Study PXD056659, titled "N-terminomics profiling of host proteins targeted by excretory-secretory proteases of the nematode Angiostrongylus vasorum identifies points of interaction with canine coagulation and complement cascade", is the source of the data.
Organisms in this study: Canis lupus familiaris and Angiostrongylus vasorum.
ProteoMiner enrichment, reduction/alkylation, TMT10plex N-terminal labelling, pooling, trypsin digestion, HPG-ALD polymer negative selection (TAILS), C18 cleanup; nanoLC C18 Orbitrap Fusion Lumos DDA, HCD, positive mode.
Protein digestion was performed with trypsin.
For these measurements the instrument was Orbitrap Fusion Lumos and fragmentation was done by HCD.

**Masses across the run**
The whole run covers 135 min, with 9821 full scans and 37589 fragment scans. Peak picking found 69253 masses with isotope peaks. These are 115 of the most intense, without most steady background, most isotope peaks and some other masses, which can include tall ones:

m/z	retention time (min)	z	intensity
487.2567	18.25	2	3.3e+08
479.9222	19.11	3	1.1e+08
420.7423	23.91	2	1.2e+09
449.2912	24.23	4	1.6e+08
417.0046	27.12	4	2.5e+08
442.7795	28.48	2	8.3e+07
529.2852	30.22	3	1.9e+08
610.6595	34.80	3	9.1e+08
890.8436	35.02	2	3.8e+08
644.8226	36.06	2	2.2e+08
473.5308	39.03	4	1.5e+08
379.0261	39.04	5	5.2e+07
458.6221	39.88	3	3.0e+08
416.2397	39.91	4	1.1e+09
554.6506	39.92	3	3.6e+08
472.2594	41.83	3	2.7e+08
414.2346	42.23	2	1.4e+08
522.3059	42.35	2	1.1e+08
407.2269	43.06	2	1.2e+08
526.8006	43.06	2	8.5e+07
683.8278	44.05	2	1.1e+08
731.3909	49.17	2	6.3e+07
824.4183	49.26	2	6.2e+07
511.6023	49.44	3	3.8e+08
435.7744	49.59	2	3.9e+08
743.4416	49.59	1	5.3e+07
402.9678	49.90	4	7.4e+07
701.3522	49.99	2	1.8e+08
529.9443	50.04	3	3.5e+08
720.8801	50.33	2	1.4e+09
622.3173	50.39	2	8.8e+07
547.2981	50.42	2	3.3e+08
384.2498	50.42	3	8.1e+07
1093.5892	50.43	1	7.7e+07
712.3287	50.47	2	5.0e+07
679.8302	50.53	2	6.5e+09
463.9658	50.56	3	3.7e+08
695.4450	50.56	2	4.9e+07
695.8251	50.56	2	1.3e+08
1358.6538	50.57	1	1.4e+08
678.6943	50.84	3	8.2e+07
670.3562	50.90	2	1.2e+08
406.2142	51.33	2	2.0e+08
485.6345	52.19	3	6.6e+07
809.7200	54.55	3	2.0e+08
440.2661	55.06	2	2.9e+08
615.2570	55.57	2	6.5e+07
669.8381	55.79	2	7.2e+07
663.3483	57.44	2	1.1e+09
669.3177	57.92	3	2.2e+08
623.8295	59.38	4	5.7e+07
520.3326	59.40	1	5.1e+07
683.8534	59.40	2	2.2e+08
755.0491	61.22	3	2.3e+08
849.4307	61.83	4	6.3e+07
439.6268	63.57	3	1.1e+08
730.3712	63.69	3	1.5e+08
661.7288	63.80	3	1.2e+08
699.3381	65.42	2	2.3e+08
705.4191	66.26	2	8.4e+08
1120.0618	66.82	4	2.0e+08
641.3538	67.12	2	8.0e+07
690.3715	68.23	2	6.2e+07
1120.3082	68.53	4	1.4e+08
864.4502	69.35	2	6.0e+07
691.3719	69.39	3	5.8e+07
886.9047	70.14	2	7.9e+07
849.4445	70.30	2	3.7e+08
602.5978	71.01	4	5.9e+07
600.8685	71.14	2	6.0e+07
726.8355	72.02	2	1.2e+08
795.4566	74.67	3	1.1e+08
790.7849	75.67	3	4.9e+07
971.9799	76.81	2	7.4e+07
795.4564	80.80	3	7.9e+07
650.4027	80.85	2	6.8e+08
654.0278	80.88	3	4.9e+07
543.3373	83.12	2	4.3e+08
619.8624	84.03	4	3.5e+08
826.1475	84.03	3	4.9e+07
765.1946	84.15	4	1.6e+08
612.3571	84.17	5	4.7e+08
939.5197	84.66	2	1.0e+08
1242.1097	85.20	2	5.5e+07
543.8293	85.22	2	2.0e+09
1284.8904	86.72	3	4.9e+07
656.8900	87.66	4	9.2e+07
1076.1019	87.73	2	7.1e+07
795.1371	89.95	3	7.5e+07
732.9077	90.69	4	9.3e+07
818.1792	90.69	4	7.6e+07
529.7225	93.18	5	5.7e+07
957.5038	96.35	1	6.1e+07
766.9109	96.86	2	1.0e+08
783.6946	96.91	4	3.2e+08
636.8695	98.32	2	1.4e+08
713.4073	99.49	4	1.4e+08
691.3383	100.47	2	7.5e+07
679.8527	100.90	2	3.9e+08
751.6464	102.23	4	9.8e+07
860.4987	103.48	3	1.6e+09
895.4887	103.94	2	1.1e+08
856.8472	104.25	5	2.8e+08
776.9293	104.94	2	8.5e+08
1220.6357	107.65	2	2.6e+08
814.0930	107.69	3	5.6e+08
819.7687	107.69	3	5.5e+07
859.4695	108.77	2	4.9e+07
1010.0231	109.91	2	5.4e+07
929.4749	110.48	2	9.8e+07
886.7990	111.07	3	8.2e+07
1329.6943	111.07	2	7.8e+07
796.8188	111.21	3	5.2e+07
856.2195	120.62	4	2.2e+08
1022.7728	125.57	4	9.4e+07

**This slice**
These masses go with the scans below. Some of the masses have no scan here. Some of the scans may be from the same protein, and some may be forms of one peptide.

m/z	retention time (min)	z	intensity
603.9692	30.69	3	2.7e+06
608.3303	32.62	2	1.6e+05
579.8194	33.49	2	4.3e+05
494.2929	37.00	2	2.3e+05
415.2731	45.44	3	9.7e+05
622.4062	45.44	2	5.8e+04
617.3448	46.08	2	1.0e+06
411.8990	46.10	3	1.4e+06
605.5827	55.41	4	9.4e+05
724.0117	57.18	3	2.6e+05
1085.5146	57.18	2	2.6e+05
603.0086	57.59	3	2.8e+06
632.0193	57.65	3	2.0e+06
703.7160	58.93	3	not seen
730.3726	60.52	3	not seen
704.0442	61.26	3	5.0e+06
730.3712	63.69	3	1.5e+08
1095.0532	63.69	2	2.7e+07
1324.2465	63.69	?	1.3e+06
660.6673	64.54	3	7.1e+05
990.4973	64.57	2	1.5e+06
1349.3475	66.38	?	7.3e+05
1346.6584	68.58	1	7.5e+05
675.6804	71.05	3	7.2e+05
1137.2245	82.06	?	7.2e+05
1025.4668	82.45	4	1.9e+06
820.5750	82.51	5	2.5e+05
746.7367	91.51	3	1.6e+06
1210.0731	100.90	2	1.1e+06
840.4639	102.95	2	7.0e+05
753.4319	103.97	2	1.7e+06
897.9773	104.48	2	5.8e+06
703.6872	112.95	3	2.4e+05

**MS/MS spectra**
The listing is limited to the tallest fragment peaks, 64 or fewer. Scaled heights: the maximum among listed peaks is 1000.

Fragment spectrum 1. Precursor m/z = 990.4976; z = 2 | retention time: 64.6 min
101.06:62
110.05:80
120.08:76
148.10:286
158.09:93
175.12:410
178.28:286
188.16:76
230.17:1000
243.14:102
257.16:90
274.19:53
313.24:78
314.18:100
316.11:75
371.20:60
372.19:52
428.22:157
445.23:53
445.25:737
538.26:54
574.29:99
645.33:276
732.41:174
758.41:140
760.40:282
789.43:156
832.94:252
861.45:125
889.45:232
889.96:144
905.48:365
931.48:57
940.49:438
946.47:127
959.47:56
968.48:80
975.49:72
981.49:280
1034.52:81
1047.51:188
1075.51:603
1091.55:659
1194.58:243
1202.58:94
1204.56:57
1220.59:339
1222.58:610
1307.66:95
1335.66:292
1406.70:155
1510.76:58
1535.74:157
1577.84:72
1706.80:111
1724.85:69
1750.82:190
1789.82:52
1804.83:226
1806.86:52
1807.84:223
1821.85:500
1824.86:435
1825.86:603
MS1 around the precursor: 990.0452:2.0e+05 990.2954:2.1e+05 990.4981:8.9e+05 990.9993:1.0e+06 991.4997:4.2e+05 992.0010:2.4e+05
Ion assignments: y1 175.12; y2 274.19; y5 445.25; y6 574.29; y7 645.33; y8 758.41; y9 905.48; y10 1034.52; y11 1091.55; y12 1220.59; b4 760.40; b5 889.45; b6 946.47; b7 1075.51; b8 1222.58; b9 1335.66; b10 1406.70; b11 1535.74; b14 1706.80; y1-NH3 158.09; y2-NH3 257.16; y3-NH3 314.18; y4-NH3 371.20; y5-NH3 428.22; y12-H2O 1202.58; b8-H2O 1204.56; a4 732.41; a5 861.45; a7 1047.51; a8 1194.58; a9 1307.66; precursor-H2O++ 981.49; internal EGE 316.11; immonium F 120.08; intact tag 230.17
Ranking:
- (tmt)-TNSK(succ)EGEFIAEGGGVR | 90%
Source protein: Fibrinogen alpha chain (FGA, A0A8I3NBI4, Canis lupus)

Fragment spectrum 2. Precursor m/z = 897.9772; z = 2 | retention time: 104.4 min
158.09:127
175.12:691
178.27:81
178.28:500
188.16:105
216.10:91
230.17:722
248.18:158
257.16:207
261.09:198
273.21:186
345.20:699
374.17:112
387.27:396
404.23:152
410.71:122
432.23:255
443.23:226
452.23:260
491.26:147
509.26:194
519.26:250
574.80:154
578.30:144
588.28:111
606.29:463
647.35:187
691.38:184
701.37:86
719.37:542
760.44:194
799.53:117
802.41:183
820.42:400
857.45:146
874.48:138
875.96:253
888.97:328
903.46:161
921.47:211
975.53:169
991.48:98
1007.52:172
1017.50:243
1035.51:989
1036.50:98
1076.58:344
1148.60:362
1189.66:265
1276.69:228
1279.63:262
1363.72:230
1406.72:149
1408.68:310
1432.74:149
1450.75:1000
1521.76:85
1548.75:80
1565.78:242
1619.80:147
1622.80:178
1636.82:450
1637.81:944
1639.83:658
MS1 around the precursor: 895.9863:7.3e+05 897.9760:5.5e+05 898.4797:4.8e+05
Ion assignments: y1 175.12; y3 387.27; y5 647.35; y6 760.44; y7 874.48; y8 975.53; y9 1076.58; y10 1189.66; y11 1276.69; y12 1363.72; y13 1450.75; b1 345.20; b2 432.23; b3 519.26; b4 606.29; b5 719.37; b6 820.42; b7 921.47; b8 1035.51; b9 1148.60; b10 1279.63; b11 1408.68; b12 1521.76; y1-NH3 158.09; y2-NH3 257.16; y7-NH3 857.45; y13-H2O 1432.74; b4-H2O 588.28; b5-H2O 701.37; b6-H2O 802.41; b7-H2O 903.46; b8-H2O 1017.50; a2 404.23; a3 491.26; a4 578.30; a5 691.38; a8 1007.52; precursor-H2O++ 888.97; internal TN 216.10; internal ME 261.09; internal IME 374.17; intact tag 230.17
Ranking:
- (tmt)-DSSSLTTNIMELVR | 99%
Source protein: Fibrinogen alpha chain (FGA, A0A8I3NBI4, Canis lupus)

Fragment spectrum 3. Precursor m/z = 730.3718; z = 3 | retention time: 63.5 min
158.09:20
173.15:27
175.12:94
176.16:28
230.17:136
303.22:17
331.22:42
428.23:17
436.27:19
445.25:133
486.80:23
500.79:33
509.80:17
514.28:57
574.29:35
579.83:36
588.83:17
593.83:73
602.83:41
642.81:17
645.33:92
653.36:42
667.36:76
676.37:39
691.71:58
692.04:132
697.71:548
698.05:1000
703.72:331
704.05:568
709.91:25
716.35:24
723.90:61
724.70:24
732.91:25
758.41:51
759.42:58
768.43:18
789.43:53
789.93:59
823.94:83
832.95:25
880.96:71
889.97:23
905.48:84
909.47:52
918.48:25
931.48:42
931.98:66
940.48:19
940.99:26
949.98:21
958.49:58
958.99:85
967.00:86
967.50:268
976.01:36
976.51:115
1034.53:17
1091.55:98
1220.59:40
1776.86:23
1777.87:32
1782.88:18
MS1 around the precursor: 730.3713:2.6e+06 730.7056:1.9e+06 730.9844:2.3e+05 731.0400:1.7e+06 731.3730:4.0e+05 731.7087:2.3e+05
Against scan 1, this peptide measures about 209.11 Da heavier. The peaks in common include scan 1's y1, y6, y7, y8, y9, y10, y11 and y12.
Ion assignments: y1 175.12; y6 574.29; y7 645.33; y8 758.41; y9 905.48; y10 1034.53; y11 1091.55; y12 1220.59; y13++ 789.43; b1 331.22; b7++ 642.81; b8++ 716.35; y1-NH3 158.09; y5-NH3 428.23; b3-H3PO4 514.28; b4-H3PO4++ 436.27; b5-H3PO4++ 500.79; b7-H3PO4++ 593.83; b8-H3PO4++ 667.36; b9-H3PO4++ 723.90; b10-H3PO4++ 759.42; b11-H3PO4++ 823.94; b13-H3PO4++ 880.96; b14-H3PO4++ 909.47; a1 303.22; precursor-H3PO4+++ 697.71; precursor-NH3+++ 724.70; intact tag 230.17; precursor-H3PO4+++ M+1 698.05; y13++ M+1 789.93
Ranking:
- (tmt)-TNS(ph)K(tmt)EGEFIAEGGGVR | 85%
- (tmt)-T(ph)NSK(tmt)EGEFIAEGGGVR | 10%
Source protein: Fibrinogen alpha chain (FGA, A0A8I3NBI4, Canis lupus)

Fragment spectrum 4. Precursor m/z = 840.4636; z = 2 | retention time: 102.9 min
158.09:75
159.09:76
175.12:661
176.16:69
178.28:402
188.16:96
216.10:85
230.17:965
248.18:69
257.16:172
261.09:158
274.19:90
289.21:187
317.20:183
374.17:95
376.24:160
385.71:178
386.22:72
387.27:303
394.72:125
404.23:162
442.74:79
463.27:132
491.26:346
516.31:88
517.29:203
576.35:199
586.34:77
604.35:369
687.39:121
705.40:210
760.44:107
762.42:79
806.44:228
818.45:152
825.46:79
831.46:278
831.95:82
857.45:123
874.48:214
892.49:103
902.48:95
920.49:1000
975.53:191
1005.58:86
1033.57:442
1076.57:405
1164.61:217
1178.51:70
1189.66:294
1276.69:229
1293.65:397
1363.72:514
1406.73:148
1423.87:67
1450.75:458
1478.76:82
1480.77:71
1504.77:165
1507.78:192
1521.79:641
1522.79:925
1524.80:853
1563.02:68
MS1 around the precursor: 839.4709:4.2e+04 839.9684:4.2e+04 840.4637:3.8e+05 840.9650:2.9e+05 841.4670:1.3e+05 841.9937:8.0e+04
Relative to scan 2, the neutral mass is about 115.03 Da lighter. Recurring here: scan 2's y3, y6, y7, y8, y9, y10, y11 and y12. Shifted by that mass: that scan's b2 to 317.20 (b1 here), b3 to 404.23 (b2 here), b4 to 491.26 (b3 here), b5 to 604.35 (b4 here), b6 to 705.40 (b5 here).
Ion assignments: y1 175.12; y2 274.19; y3 387.27; y4 516.31; y6 760.44; y7 874.48; y8 975.53; y9 1076.57; y10 1189.66; y11 1276.69; y12 1363.72; b1 317.20; b2 404.23; b3 491.26; b4 604.35; b5 705.40; b6 806.44; b7 920.49; b8 1033.57; b9 1164.61; b10 1293.65; b11 1406.73; y1-NH3 158.09; y2-NH3 257.16; y7-NH3 857.45; b2-H2O 386.22; b4-H2O 586.34; b5-H2O 687.39; b7-H2O 902.48; a1 289.21; a2 376.24; a3 463.27; a4 576.35; a7 892.49; a8 1005.58; precursor-H2O++ 831.46; precursor-NH3++ 831.95; internal TN 216.10; internal ME 261.09; internal IME 374.17; intact tag 230.17
Ranking:
- (tmt)-SSSLTTNIMELVR | 99%
Source protein: Fibrinogen alpha chain (FGA, A0A8I3NBI4, Canis lupus)

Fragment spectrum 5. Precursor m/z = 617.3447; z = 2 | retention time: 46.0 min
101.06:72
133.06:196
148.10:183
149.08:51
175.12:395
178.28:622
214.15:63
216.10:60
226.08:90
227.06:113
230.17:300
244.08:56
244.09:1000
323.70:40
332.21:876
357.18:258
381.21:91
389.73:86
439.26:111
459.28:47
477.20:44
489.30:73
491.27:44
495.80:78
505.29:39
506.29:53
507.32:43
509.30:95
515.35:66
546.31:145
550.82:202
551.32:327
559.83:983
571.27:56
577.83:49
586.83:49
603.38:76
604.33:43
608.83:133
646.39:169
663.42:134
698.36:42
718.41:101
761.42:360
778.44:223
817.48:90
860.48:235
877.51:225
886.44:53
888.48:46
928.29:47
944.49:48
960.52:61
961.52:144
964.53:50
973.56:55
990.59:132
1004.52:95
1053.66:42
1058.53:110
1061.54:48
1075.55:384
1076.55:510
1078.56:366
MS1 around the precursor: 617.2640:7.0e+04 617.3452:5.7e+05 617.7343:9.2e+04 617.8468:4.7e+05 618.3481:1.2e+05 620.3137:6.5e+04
Ion assignments: y1 175.12; y3 663.42; y4 778.44; y4++ 389.73; y5 877.51; y5++ 439.26; y6 990.59; y6++ 495.80; y7++ 559.83; b2 244.09; b3 357.18; b5 571.27; y2-NH3 515.35; y3-NH3 646.39; y4-NH3 761.42; y4-NH3++ 381.21; y5-NH3 860.48; y6-NH3 973.56; y7-H2O++ 550.82; y7-NH3++ 551.32; b2-H2O 226.08; b2-NH3 227.06; a2 216.10; precursor-NH3++ 608.83; internal MK(tmt) 489.30; internal DMK(tmt) 604.33; intact tag 230.17
Ranking:
- DQLVDMK(tmt)R | 99%
Source protein: Fibrinogen alpha chain (FGA, A0A8I3NBI4, Canis lupus)

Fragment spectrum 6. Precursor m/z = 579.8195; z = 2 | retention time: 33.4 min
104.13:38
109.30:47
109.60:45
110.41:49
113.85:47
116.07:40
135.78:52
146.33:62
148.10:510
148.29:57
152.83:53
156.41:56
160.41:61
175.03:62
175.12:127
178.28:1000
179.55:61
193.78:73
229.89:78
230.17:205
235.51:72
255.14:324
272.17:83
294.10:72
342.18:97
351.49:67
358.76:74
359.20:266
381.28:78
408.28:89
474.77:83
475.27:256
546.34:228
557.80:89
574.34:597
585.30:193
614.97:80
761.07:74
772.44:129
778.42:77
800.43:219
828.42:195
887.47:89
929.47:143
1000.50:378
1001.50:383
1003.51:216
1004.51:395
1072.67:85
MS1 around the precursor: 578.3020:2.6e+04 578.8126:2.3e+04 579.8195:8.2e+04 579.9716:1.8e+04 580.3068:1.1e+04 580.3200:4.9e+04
Ion assignments: y1 175.12; y2 272.17; y3 359.20; y5 585.30; y8 828.42; b3 475.27; b4 574.34; b6 800.43; b7 887.47; y2-NH3 255.14; y3-NH3 342.18; a4 546.34; a6 772.44; intact tag 230.17
Ranking:
- (tmt)-TGSVPESPR | 99%
Source protein: Fibrinogen alpha chain (FGA, A0A8I3NBI4, Canis lupus)

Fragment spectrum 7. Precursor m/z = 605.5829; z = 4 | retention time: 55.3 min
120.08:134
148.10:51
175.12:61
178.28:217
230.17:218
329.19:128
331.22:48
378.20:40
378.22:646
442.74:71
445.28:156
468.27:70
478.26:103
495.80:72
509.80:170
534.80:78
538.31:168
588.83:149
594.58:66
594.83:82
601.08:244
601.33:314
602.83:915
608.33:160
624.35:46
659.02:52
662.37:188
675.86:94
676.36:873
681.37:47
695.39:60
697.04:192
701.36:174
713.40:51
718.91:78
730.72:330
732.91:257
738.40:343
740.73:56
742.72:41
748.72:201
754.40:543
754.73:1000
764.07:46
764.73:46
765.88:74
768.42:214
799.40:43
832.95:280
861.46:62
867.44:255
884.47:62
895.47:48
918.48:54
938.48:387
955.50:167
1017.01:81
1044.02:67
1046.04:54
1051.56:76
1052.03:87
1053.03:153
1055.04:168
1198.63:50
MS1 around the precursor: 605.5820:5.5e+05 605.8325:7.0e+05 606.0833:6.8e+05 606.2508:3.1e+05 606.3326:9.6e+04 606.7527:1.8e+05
Ion assignments: y1 175.12; y3 329.19; y8++ 378.22; y9 884.47; y9++ 442.74; y10 955.50; y10++ 478.26; y11++ 534.80; y12++ 608.33; y14++ 701.36; y15++ 765.88; y17+++ 659.02; y18+++ 697.04; b1 331.22; b4++ 445.28; b5++ 509.80; b6++ 538.31; b7++ 602.83; b8++ 676.36; b9++ 732.91; b10++ 768.42; b11++ 832.95; b12++ 861.46; b14++ 918.48; y4-NH3 468.27; y6-NH3 624.35; y7-NH3 681.37; y8-NH3 738.40; y9-NH3 867.44; y10-NH3 938.48; y11-NH3 1051.56; y12-NH3 1198.63; precursor-H2O++++ 601.08; precursor-NH3++++ 601.33; immonium F 120.08; intact tag 230.17
Ranking:
- (tmt)-TNSK(tmt)EGEFIAEGGGVRGPR | 99%
Source protein: Fibrinogen alpha chain (FGA, A0A8I3NBI4, Canis lupus)

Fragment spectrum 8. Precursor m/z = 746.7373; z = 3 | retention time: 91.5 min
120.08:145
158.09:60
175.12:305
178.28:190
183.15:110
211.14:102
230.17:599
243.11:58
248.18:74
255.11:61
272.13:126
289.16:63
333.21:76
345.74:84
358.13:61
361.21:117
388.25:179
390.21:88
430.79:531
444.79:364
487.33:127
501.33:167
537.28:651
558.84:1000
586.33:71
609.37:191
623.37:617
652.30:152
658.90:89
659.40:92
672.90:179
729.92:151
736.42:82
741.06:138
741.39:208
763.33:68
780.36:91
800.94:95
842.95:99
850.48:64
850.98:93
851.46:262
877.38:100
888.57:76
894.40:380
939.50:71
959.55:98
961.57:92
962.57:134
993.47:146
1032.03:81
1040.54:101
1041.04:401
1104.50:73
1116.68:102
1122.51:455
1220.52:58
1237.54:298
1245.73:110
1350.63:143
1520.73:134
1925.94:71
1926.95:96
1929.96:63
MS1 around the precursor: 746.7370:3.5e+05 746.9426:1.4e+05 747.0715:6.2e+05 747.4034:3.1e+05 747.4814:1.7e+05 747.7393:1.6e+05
Ion assignments: y1 175.12; y2 289.16; y3 390.21; y4 537.28; y5 652.30; y6 780.36; y7 894.40; y8 993.47; y9 1122.51; y10 1237.54; y11 1350.63; y13 1520.73; y14++ 939.50; b1 361.21; b3++ 388.25; b4 888.57; b4++ 444.79; b5++ 501.33; b6 1116.68; b6++ 558.84; b7 1245.73; b7++ 623.37; b8++ 672.90; b9++ 729.92; b11++ 851.46; y1-NH3 158.09; y2-NH3 272.13; y6-NH3 763.33; y7-NH3 877.38; y9-H2O 1104.50; y10-NH3 1220.52; b11-NH3++ 842.95; a1 333.21; precursor-NH3+++ 741.06; internal NQ 243.11; internal NQD 358.13; immonium F 120.08; intact tag 230.17; precursor-NH3+++ M+1 741.39
Ranking:
- (tmt)-MK(tmt)GLIDEVNQDFTNR | 99%
Source protein: Fibrinogen alpha chain (FGA, A0A8I3NBI4, Canis lupus)

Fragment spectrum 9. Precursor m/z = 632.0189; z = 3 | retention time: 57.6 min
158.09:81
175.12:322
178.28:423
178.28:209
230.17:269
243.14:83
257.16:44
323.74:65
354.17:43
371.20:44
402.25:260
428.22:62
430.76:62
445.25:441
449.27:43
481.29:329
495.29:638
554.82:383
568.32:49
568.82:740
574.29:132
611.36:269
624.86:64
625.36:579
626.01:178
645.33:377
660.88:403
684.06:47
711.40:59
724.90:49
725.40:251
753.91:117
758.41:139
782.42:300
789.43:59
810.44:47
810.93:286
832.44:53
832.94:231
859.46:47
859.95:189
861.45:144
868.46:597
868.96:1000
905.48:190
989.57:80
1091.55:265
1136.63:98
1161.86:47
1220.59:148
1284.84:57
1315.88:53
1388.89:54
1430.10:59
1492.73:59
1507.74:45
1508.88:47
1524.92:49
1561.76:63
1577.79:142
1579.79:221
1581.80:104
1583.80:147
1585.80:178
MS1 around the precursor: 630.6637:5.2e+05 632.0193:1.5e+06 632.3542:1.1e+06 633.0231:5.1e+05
Against scan 1, the neutral mass is about 85.95 Da lighter. Shared peaks include that scan's y1, y5, y6, y7, y8, y9, y11 and y12. Shifted by that mass: scan 1's b7 to 989.57 (b5 here), b8 to 1136.63 (b6 here).
Ion assignments: y1 175.12; y5 445.25; y6 574.29; y7 645.33; y8 758.41; y9 905.48; y11 1091.55; y12 1220.59; y13++ 789.43; b3++ 402.25; b4++ 430.76; b5 989.57; b5++ 495.29; b6 1136.63; b6++ 568.82; b7++ 625.36; b8++ 660.88; b9++ 725.40; b10++ 753.91; b11++ 782.42; b12++ 810.93; y1-NH3 158.09; y2-NH3 257.16; y4-NH3 371.20; y5-NH3 428.22; precursor-H2O+++ 626.01; intact tag 230.17
Ranking:
- (tmt)-SK(tmt)EGEFIAEGGGVR | 99%
Source protein: Fibrinogen alpha chain (FGA, A0A8I3NBI4, Canis lupus)

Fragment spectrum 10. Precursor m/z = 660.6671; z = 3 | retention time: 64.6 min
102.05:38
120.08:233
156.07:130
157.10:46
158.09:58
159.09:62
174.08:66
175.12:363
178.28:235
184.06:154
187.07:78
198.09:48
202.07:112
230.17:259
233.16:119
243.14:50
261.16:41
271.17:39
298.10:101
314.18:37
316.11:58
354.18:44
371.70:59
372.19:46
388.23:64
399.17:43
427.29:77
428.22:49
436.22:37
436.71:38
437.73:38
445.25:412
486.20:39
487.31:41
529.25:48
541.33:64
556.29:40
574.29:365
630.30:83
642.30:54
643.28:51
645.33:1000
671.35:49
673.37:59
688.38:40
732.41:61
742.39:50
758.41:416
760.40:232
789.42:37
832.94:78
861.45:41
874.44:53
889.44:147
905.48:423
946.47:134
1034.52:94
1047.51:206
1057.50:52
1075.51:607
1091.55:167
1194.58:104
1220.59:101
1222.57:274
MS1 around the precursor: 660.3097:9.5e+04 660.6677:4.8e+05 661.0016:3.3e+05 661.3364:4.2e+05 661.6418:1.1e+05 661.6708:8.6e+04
The same neutral mass as scan 1, at another charge and at about the same time. Recurring here: scan 1's y5, y6, y7, y8, y9, y10, y11 and y12.
Ion assignments: y1 175.12; y4 388.23; y5 445.25; y6 574.29; y7 645.33; y8 758.41; y9 905.48; y10 1034.52; y11 1091.55; y12 1220.59; b4 760.40; b5 889.44; b6 946.47; b7 1075.51; b8 1222.57; y1-NH3 158.09; y3-NH3 314.18; y5-NH3 428.22; y6-H2O 556.29; b4-H2O 742.39; b4-H2O++ 371.70; b4-NH3++ 372.19; b5-H2O++ 436.22; b5-NH3++ 436.71; b7-H2O 1057.50; b7-H2O++ 529.25; a4 732.41; a5 861.45; a7 1047.51; a8 1194.58; internal GV 157.10; internal EG 187.07; internal FI-CO 233.16; internal FI 261.16; internal EGE-H2O 298.10; internal EGE 316.11; immonium E 102.05; immonium F 120.08; intact tag 230.17
Ranking:
- (tmt)-TNSK(succ)EGEFIAEGGGVR | 90%
Source protein: Fibrinogen alpha chain (FGA, A0A8I3NBI4, Canis lupus)

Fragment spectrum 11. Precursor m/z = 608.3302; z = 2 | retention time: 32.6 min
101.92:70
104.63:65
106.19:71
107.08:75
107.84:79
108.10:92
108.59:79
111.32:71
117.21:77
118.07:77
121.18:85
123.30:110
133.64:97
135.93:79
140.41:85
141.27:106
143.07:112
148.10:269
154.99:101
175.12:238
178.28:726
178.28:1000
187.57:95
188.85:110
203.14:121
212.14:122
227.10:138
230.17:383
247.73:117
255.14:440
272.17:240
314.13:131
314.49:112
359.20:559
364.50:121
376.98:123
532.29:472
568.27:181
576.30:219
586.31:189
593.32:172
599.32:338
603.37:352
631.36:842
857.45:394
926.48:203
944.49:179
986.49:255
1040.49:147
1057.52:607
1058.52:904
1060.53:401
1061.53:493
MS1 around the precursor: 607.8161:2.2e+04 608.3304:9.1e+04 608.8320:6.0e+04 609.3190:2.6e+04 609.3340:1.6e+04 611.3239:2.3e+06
Compared with scan 6, the neutral mass is about 57.02 Da heavier. Shared peaks include scan 6's y1, y2 and y3. Shifted by that mass: that scan's b3 to 532.29 (b4 here), b4 to 631.36 (b5 here), b6 to 857.45 (b7 here), b7 to 944.49 (b8 here).
Ion assignments: y1 175.12; y2 272.17; y3 359.20; b4 532.29; b5 631.36; b7 857.45; b8 944.49; y2-NH3 255.14; y5-NH3 568.27; b8-H2O 926.48; a5 603.37; precursor-H2O++ 599.32; internal PES 314.13; intact tag 230.17
Ranking:
- (tmt)-GTGSVPESPR | 99%
Source protein: Fibrinogen alpha chain (FGA, A0A8I3NBI4, Canis lupus)

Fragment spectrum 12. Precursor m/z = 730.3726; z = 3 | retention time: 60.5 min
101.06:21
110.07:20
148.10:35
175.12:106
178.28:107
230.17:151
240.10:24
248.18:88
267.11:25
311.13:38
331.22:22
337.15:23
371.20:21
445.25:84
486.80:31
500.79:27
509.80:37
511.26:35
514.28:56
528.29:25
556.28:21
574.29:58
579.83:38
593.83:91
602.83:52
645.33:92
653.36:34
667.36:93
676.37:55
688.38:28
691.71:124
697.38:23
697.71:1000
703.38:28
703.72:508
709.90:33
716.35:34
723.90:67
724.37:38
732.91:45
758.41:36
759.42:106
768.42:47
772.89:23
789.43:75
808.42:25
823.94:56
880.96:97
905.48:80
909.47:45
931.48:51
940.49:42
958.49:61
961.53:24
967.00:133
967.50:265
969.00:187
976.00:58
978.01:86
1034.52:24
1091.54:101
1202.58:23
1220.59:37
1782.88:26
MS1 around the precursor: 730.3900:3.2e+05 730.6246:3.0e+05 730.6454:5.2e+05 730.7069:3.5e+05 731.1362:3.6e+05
Same precursor as scan 3, but 3 min earlier. Recurring here: scan 3's y6, y7, y8, y9, y10, y11, y12 and y13++.
Ion assignments: y1 175.12; y5 445.25; y6 574.29; y7 645.33; y8 758.41; y9 905.48; y10 1034.52; y11 1091.54; y12 1220.59; y13++ 789.43; b1 331.22; b8++ 716.35; b9++ 772.89; b10++ 808.42; y4-NH3 371.20; y6-H2O 556.28; y12-H2O 1202.58; b3-H3PO4 514.28; b5-H3PO4++ 500.79; b7-H3PO4++ 593.83; b8-H3PO4++ 667.36; b9-H3PO4++ 723.90; b10-H3PO4++ 759.42; b11-H3PO4++ 823.94; b13-H3PO4++ 880.96; b14-H3PO4++ 909.47; precursor-H3PO4+++ 697.71; precursor-H2O+++ 724.37; intact tag 230.17
Ranking:
- (tmt)-TNS(ph)K(tmt)EGEFIAEGGGVR | 95%
Source protein: Fibrinogen alpha chain (FGA, A0A8I3NBI4, Canis lupus)

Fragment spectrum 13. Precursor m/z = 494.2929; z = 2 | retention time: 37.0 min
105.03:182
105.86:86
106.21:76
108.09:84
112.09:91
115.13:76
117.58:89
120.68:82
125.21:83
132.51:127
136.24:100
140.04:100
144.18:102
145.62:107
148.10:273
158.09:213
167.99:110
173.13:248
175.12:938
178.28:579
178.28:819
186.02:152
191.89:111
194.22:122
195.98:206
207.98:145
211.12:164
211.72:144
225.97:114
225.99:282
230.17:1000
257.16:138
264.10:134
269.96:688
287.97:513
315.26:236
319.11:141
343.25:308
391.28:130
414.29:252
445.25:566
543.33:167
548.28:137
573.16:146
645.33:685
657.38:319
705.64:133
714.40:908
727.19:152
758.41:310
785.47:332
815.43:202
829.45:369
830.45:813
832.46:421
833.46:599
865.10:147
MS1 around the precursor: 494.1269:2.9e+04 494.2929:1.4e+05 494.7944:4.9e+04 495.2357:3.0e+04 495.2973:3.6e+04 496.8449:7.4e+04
Relative to scan 9, the neutral mass is about 906.46 Da lighter. The peaks in common include that scan's y1, y5 and y7.
Ion assignments: y1 175.12; y5 445.25; y7 645.33; b1 343.25; b2 414.29; b3 543.33; b5 657.38; b6 714.40; y1-NH3 158.09; y2-NH3 257.16; a1 315.26; immonium R-NH3 112.09; intact tag 230.17
Ranking:
- (tmt)-IAEGGGVR | 98%
Source protein: Fibrinogen alpha chain (FGA, A0A8I3NBI4, Canis lupus)

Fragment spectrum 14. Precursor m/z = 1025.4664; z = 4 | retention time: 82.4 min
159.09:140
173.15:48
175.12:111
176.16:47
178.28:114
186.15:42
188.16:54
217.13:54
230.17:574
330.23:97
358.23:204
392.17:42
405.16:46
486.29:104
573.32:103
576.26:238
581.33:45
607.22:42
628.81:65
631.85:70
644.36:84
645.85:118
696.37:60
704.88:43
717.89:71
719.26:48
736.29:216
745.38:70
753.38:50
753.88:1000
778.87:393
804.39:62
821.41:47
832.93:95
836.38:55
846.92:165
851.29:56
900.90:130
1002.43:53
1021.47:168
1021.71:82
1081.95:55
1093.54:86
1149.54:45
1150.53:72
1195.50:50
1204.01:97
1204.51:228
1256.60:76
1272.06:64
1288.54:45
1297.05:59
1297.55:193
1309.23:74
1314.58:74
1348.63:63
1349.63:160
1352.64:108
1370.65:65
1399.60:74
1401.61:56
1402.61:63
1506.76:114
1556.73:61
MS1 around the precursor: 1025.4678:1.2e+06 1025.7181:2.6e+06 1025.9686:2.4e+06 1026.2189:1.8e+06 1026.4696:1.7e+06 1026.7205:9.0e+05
Ion assignments: y1 175.12; y3 392.17; y5 576.26; y6 736.29; y7 1093.54; y8 1256.60; y8++ 628.81; y9 1370.65; y10 1556.73; y10++ 778.87; y11++ 836.38; y12++ 900.90; y15++ 1081.95; y17++ 1204.01; y18++ 1297.05; b1 358.23; b2 486.29; b3 573.32; b4 644.36; b5 804.39; b6++ 581.33; b7++ 645.85; b8++ 696.37; b9 1506.76; b9++ 753.88; b10++ 846.92; b17++ 1272.06; y6-NH3 719.26; y9-H2O 1352.64; y17-NH3++ 1195.50; y18-NH3++ 1288.54; b9-NH3++ 745.38; a1 330.23; internal PFC(cam) 405.16; internal PFC(cam)SD 607.22; immonium W 159.09; intact tag 230.17; y17++ M+1 1204.51
Ranking:
- (tmt)-QQSAC(cam)K(tmt)ETDWPFC(cam)SDEDWNYK(tmt)C(cam)PSGC(cam)R | 99%
Source protein: Fibrinogen alpha chain (FGA, A0A8I3NBI4, Canis lupus)

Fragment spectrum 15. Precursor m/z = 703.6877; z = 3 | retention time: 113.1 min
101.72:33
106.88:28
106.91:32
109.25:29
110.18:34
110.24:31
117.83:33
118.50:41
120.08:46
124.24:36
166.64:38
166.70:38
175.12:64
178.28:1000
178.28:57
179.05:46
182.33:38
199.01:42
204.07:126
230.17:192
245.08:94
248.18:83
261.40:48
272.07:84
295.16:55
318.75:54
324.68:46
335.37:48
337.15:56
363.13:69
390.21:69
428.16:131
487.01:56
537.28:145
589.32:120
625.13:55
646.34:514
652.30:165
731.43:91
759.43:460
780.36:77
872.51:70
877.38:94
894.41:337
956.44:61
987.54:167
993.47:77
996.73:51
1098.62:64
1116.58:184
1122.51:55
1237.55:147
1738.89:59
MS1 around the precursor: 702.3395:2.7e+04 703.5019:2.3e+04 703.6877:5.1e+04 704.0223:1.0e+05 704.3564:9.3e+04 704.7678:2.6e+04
Relative to scan 8, this peptide measures about 129.15 Da lighter. Recurring here: that scan's y3, y4, y5, y6, y7, y8, y9 and y10. Shifted by that mass: scan 8's b4 to 759.43, b6 to 987.54, b7 to 1116.58.
Ion assignments: y1 175.12; y3 390.21; y4 537.28; y5 652.30; y6 780.36; y7 894.41; y8 993.47; y9 1122.51; y10 1237.55; b2 589.32; b2++ 295.16; b3 646.34; b4 759.43; b5 872.51; b6 987.54; b7 1116.58; y7-NH3 877.38; a4 731.43; internal DE 245.08; immonium F 120.08; intact tag 230.17
Ranking:
- (tmt)-MK(succ)GLIDEVNQDFTNR | 90%
Source protein: Fibrinogen alpha chain (FGA, A0A8I3NBI4, Canis lupus)

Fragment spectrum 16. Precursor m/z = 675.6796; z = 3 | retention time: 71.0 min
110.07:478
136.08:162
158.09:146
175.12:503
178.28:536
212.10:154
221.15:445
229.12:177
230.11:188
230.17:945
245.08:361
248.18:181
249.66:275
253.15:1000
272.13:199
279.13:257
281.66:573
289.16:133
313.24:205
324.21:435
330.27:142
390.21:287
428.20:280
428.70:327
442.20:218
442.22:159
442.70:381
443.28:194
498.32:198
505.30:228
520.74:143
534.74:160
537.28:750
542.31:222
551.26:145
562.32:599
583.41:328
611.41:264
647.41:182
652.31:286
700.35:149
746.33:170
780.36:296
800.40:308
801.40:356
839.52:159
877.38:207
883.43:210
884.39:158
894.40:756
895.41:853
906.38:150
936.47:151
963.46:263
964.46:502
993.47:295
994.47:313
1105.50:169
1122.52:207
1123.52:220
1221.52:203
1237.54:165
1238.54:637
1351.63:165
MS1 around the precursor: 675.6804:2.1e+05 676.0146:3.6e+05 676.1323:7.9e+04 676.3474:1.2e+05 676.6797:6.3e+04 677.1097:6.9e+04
Against scan 8, the neutral mass is about 213.17 Da lighter. The peaks in common include that scan's y3, y4, y5, y6, y7, y8, y9 and y10. Moved by the same mass, divided by the ion's charge: scan 8's b3++ to 281.66.
Ion assignments: y1 175.12; y2 289.16; y3 390.21; y4 537.28; y5 652.31; y6 780.36; y7 894.40; y8 993.47; y9 1122.52; y10 1237.54; b2 505.30; b2++ 253.15; b3 562.32; b3++ 281.66; y1-NH3 158.09; y2-NH3 272.13; y7-NH3 877.38; b3-CH4SO 498.32; b4-CH4SO 611.41; b6-CH4SO 839.52; intact tag 230.17; y7 M+1 895.41; y8 M+1 994.47; y9 M+1 1123.52
Ranking:
- M(ox)K(tmt)GLIDEVNQDFTNR | 99%
Source protein: Fibrinogen alpha chain (FGA, A0A8I3NBI4, Canis lupus)

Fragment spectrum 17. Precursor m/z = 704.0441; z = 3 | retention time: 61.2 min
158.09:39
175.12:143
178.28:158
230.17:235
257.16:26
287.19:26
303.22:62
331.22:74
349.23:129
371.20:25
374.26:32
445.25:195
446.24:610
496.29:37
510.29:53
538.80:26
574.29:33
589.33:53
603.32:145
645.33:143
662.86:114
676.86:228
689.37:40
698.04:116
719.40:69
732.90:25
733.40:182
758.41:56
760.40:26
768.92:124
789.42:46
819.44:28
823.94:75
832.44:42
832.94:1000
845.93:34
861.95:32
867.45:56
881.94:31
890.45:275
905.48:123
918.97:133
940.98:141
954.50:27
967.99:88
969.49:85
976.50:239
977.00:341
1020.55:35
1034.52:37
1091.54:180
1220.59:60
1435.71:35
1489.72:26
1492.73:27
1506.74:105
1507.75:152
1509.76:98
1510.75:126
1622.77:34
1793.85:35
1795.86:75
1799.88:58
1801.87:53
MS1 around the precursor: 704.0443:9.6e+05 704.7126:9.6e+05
Compared with scan 3, the neutral mass is about 78.98 Da lighter. Recurring here: that scan's y6, y7, y8, y9, y10, y11, y12 and y13++. Moved by the same mass, divided by the ion's charge: that scan's b7++ to 603.32, b8++ to 676.86.
Ion assignments: y1 175.12; y5 445.25; y6 574.29; y7 645.33; y8 758.41; y9 905.48; y10 1034.52; y11 1091.54; y12 1220.59; y13++ 789.42; y14++ 832.94; b1 331.22; b2 446.24; b5++ 510.29; b6++ 538.80; b7++ 603.32; b8++ 676.86; b9++ 733.40; b10++ 768.92; b12++ 861.95; b13++ 890.45; b14++ 918.97; y1-NH3 158.09; y2-NH3 257.16; y4-NH3 371.20; y14-H2O++ 823.94; b10-NH3++ 760.40; b13-NH3++ 881.94; a1 303.22; precursor-H2O+++ 698.04; intact tag 230.17
Ranking:
- (tmt)-TN(deam)SK(tmt)EGEFIAEGGGVR | 99%
Source protein: Fibrinogen alpha chain (FGA, A0A8I3NBI4, Canis lupus)

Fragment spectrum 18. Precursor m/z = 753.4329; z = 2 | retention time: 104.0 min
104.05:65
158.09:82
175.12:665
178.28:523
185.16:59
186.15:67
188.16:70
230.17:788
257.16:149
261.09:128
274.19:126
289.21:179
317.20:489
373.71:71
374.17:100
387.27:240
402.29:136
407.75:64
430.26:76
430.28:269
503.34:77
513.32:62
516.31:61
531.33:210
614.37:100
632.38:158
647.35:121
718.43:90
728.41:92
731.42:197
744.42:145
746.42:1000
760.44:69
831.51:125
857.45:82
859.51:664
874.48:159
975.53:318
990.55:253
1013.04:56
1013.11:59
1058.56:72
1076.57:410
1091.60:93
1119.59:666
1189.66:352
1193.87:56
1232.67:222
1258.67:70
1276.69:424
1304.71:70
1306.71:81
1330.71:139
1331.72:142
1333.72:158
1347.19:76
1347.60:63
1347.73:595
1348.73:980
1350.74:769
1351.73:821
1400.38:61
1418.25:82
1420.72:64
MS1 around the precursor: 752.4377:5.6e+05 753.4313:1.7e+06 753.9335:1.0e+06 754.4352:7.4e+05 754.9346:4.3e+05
Compared with scan 4, the neutral mass is about 174.06 Da lighter. Recurring here: scan 4's y2, y3, y4, y6, y7, y8, y9 and y10. Moved by the same mass: that scan's b4 to 430.28 (b2 here), b5 to 531.33 (b3 here), b6 to 632.38 (b4 here), b7 to 746.42 (b5 here), b8 to 859.51 (b6 here).
Ion assignments: y1 175.12; y2 274.19; y3 387.27; y4 516.31; y5 647.35; y6 760.44; y7 874.48; y8 975.53; y9 1076.57; y10 1189.66; b1 317.20; b2 430.28; b3 531.33; b4 632.38; b5 746.42; b6 859.51; b7 990.55; b8 1119.59; b9 1232.67; y1-NH3 158.09; y2-NH3 257.16; y7-NH3 857.45; y9-H2O 1058.56; b3-H2O 513.32; b4-H2O 614.37; b5-H2O 728.41; a1 289.21; a2 402.29; a3 503.34; a5 718.43; a6 831.51; a8 1091.60; precursor-H2O++ 744.42; internal ME 261.09; internal IME 374.17; immonium M 104.05; intact tag 230.17
Ranking:
- (tmt)-SLTTNIMELVR | 99%
Source protein: Fibrinogen alpha chain (FGA, A0A8I3NBI4, Canis lupus)

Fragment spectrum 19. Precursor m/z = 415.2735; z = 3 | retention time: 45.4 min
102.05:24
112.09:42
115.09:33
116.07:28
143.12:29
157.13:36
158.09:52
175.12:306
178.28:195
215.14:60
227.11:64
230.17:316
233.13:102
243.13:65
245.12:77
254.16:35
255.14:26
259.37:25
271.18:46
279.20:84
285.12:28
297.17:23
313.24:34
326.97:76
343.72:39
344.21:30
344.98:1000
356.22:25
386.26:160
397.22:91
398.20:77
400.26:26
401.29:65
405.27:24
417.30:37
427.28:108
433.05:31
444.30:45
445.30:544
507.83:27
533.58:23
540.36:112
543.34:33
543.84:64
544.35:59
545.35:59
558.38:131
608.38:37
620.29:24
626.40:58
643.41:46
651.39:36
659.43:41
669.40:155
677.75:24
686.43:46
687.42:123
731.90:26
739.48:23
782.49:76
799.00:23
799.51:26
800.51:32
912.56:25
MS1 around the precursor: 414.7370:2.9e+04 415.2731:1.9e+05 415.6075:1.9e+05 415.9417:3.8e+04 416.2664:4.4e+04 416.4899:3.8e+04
Ion assignments: y1 175.12; y3 444.30; y4++ 279.20; y5 686.43; y5++ 343.72; y6 799.51; y6++ 400.26; y7+++ 386.26; b2 445.30; b3 558.38; b4 687.42; b4++ 344.21; b5 800.51; y1-NH3 158.09; y3-NH3 427.28; b5-H2O 782.49; a2 417.30; a4 659.43; internal IEI 356.22; immonium E 102.05; immonium R-NH3 112.09; intact tag 230.17
Ranking:
- SK(tmt)IEILRR | 95%
Source protein: Fibrinogen alpha chain (FGA, A0A8I3NBI4, Canis lupus)

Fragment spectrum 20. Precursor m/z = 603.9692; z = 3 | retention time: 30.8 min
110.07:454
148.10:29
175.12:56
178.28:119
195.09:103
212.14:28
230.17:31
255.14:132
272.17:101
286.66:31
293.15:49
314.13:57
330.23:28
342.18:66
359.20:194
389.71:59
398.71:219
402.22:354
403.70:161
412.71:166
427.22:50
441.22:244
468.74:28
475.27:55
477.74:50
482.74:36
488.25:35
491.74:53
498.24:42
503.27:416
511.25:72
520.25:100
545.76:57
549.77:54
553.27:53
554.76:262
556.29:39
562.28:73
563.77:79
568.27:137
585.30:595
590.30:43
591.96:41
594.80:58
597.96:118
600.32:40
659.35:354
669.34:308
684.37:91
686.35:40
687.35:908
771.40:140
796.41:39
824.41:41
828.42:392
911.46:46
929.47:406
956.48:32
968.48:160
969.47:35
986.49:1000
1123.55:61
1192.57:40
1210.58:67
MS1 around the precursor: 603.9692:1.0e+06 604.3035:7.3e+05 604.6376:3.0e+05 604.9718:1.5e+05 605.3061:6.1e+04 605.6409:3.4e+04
Relative to scan 11, this peptide measures about 594.24 Da heavier. Shared peaks include scan 11's y1, y2 and y3.
Ion assignments: y1 175.12; y2 272.17; y3 359.20; y4 488.25; y5 585.30; y5++ 293.15; y6 684.37; y7 771.40; y8 828.42; y9 929.47; y10 986.49; y11 1123.55; y11++ 562.28; y12 1210.58; b2 402.22; b3 503.27; b4 600.32; b5 687.35; b6 824.41; b6++ 412.71; b7++ 441.22; b8++ 491.74; b9++ 520.25; b10++ 563.77; y2-NH3 255.14; y3-NH3 342.18; y5-NH3 568.27; y9-H2O 911.46; y10-H2O 968.48; y10-NH3 969.47; y11-H2O++ 553.27; y12-H2O 1192.57; b5-H2O 669.34; b6-H2O++ 403.70; b8-H2O++ 482.74; b9-H2O++ 511.25; b10-H2O++ 554.76; a3 475.27; a5 659.35; a6 796.41; precursor-H2O+++ 597.96; internal HG 195.09; internal DTP 314.13; immonium H 110.07; intact tag 230.17
Ranking:
- (tmt)-GDTPSHGTGSVPESPR | 99%
Source protein: Fibrinogen alpha chain (FGA, A0A8I3NBI4, Canis lupus)

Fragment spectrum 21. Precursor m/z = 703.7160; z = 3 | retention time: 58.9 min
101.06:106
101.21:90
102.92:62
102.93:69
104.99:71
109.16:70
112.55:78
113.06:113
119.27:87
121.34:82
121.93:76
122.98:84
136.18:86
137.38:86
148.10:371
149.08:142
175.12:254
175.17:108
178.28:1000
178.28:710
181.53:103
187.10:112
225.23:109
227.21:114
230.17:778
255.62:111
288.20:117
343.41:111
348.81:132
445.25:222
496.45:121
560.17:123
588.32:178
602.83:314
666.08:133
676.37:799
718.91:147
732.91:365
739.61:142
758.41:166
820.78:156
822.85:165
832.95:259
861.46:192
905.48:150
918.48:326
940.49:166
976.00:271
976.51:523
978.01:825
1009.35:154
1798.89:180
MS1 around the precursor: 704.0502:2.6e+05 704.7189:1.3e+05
Relative to scan 17, this peptide measures about 0.98 Da lighter. Recurring here: that scan's y1, y5, y8 and y9. Shifted by that mass, divided by the ion's charge: scan 17's b7++ to 602.83, b8++ to 676.37, b9++ to 732.91, b12++ to 861.46, b14++ to 918.48.
Ion assignments: y1 175.12; y5 445.25; y8 758.41; y9 905.48; b7++ 602.83; b8++ 676.37; b9++ 732.91; b11++ 832.95; b12++ 861.46; b14++ 918.48; intact tag 230.17
Ranking:
- (tmt)-TNSK(tmt)EGEFIAEGGGVR | 90%
Source protein: Fibrinogen alpha chain (FGA, A0A8I3NBI4, Canis lupus)

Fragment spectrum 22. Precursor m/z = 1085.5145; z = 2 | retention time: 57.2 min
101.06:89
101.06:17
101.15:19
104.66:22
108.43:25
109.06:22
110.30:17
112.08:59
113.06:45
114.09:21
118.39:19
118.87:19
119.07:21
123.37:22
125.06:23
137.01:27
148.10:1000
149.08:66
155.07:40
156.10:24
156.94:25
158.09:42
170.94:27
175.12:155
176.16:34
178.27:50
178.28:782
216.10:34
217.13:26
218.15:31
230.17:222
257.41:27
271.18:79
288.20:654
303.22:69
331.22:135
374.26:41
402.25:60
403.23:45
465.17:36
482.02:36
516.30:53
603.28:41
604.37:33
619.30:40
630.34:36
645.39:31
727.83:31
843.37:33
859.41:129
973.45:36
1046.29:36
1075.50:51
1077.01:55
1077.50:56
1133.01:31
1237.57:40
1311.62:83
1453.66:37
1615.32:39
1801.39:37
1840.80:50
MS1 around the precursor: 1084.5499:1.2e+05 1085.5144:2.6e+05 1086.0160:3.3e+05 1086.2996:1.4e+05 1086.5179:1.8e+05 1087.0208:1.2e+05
Ion assignments: y1 175.12; y2 288.20; y3 403.23; y5 619.30; y11 1311.62; b1 331.22; b2 402.25; b3 516.30; b4 630.34; b6 859.41; b7 973.45; b9 1237.57; y1-NH3 158.09; y2-NH3 271.18; a1 303.22; a2 374.26; intact tag 230.17
Ranking:
- (tmt)-TANNNDNTYSQVSEDLR | 99%
Source protein: Fibrinogen alpha chain (FGA, A0A8I3NBI4, Canis lupus)

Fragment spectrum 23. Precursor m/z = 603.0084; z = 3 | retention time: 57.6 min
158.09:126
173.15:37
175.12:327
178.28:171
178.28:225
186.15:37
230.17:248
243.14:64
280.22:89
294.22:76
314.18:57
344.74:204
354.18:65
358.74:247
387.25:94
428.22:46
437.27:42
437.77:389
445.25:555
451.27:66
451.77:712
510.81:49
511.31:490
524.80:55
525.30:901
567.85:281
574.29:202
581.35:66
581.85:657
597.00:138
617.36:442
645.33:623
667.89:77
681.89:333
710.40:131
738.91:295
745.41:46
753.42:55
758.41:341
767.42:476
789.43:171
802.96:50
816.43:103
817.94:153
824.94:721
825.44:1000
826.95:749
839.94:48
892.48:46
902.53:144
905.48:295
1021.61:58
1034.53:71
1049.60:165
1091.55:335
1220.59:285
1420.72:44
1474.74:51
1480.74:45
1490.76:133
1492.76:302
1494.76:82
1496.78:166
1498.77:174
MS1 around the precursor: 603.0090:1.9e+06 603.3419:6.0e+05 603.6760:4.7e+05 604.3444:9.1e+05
Against scan 9, the neutral mass is about 87.03 Da lighter. Shared peaks include scan 9's y1, y5, y6, y7, y8, y9, y11 and y12. Shifted by that mass, divided by the ion's charge: that scan's b3++ to 358.74 (b2++ here), b4++ to 387.25 (b3++ here), b5 to 902.53 (b4 here), b5++ to 451.77 (b4++ here), b6 to 1049.60 (b5 here).
Ion assignments: y1 175.12; y5 445.25; y6 574.29; y7 645.33; y8 758.41; y9 905.48; y10 1034.53; y11 1091.55; y12 1220.59; b1++ 294.22; b2++ 358.74; b3++ 387.25; b4 902.53; b4++ 451.77; b5 1049.60; b5++ 525.30; b6++ 581.85; b7++ 617.36; b8++ 681.89; b9++ 710.40; b10++ 738.91; b11++ 767.42; y1-NH3 158.09; y3-NH3 314.18; y5-NH3 428.22; a5 1021.61; precursor-H2O+++ 597.00; intact tag 230.17
Ranking:
- (tmt)-K(tmt)EGEFIAEGGGVR | 99%
Source protein: Fibrinogen alpha chain (FGA, A0A8I3NBI4, Canis lupus)

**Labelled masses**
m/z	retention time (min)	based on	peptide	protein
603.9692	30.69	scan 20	(tmt)-GDTPSHGTGSVPESPR	FGA
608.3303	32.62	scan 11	(tmt)-GTGSVPESPR	FGA
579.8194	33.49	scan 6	(tmt)-TGSVPESPR	FGA
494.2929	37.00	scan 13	(tmt)-IAEGGGVR	FGA
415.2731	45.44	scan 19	SK(tmt)IEILRR	FGA
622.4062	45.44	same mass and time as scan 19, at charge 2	SK(tmt)IEILRR	FGA
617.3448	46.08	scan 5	DQLVDMK(tmt)R	FGA
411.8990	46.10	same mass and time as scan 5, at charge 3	DQLVDMK(tmt)R	FGA
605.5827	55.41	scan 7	(tmt)-TNSK(tmt)EGEFIAEGGGVRGPR	FGA
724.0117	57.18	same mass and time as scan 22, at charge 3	(tmt)-TANNNDNTYSQVSEDLR	FGA
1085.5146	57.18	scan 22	(tmt)-TANNNDNTYSQVSEDLR	FGA
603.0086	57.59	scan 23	(tmt)-K(tmt)EGEFIAEGGGVR	FGA
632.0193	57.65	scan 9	(tmt)-SK(tmt)EGEFIAEGGGVR	FGA
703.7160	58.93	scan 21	(tmt)-TNSK(tmt)EGEFIAEGGGVR	FGA
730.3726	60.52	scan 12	(tmt)-TNS(ph)K(tmt)EGEFIAEGGGVR	FGA
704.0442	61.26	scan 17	(tmt)-TN(deam)SK(tmt)EGEFIAEGGGVR	FGA
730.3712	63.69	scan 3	(tmt)-TNS(ph)K(tmt)EGEFIAEGGGVR (site uncertain)	FGA
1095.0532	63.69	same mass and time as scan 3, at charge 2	(tmt)-TNS(ph)K(tmt)EGEFIAEGGGVR (site uncertain)	FGA
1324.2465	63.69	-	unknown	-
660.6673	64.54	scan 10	(tmt)-TNSK(succ)EGEFIAEGGGVR	FGA
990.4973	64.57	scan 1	(tmt)-TNSK(succ)EGEFIAEGGGVR	FGA
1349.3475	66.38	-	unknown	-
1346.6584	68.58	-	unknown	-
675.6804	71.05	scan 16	M(ox)K(tmt)GLIDEVNQDFTNR	FGA
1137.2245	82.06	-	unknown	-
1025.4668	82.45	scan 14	(tmt)-QQSAC(cam)K(tmt)ETDWPFC(cam)SDEDWNYK(tmt)C(cam)PSGC(cam)R	FGA
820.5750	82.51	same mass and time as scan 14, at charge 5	(tmt)-QQSAC(cam)K(tmt)ETDWPFC(cam)SDEDWNYK(tmt)C(cam)PSGC(cam)R	FGA
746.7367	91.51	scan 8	(tmt)-MK(tmt)GLIDEVNQDFTNR	FGA
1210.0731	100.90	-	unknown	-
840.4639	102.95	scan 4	(tmt)-SSSLTTNIMELVR	FGA
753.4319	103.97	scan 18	(tmt)-SLTTNIMELVR	FGA
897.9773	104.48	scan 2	(tmt)-DSSSLTTNIMELVR	FGA
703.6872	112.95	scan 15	(tmt)-MK(succ)GLIDEVNQDFTNR	FGA

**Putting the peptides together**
- Scans 1, 2, 3, 4, 5, 6, 7, 8, 9, 10, 11, 12, 13, 14, 15, 16, 17, 18, 19, 20, 21, 22 and 23: 16 peptides of Fibrinogen alpha chain (FGA, A0A8I3NBI4, Canis lupus). These scans cover residues 20-38, 43-84, 101-114, 119-143, 161-168 and 272-287 of its 907 residues.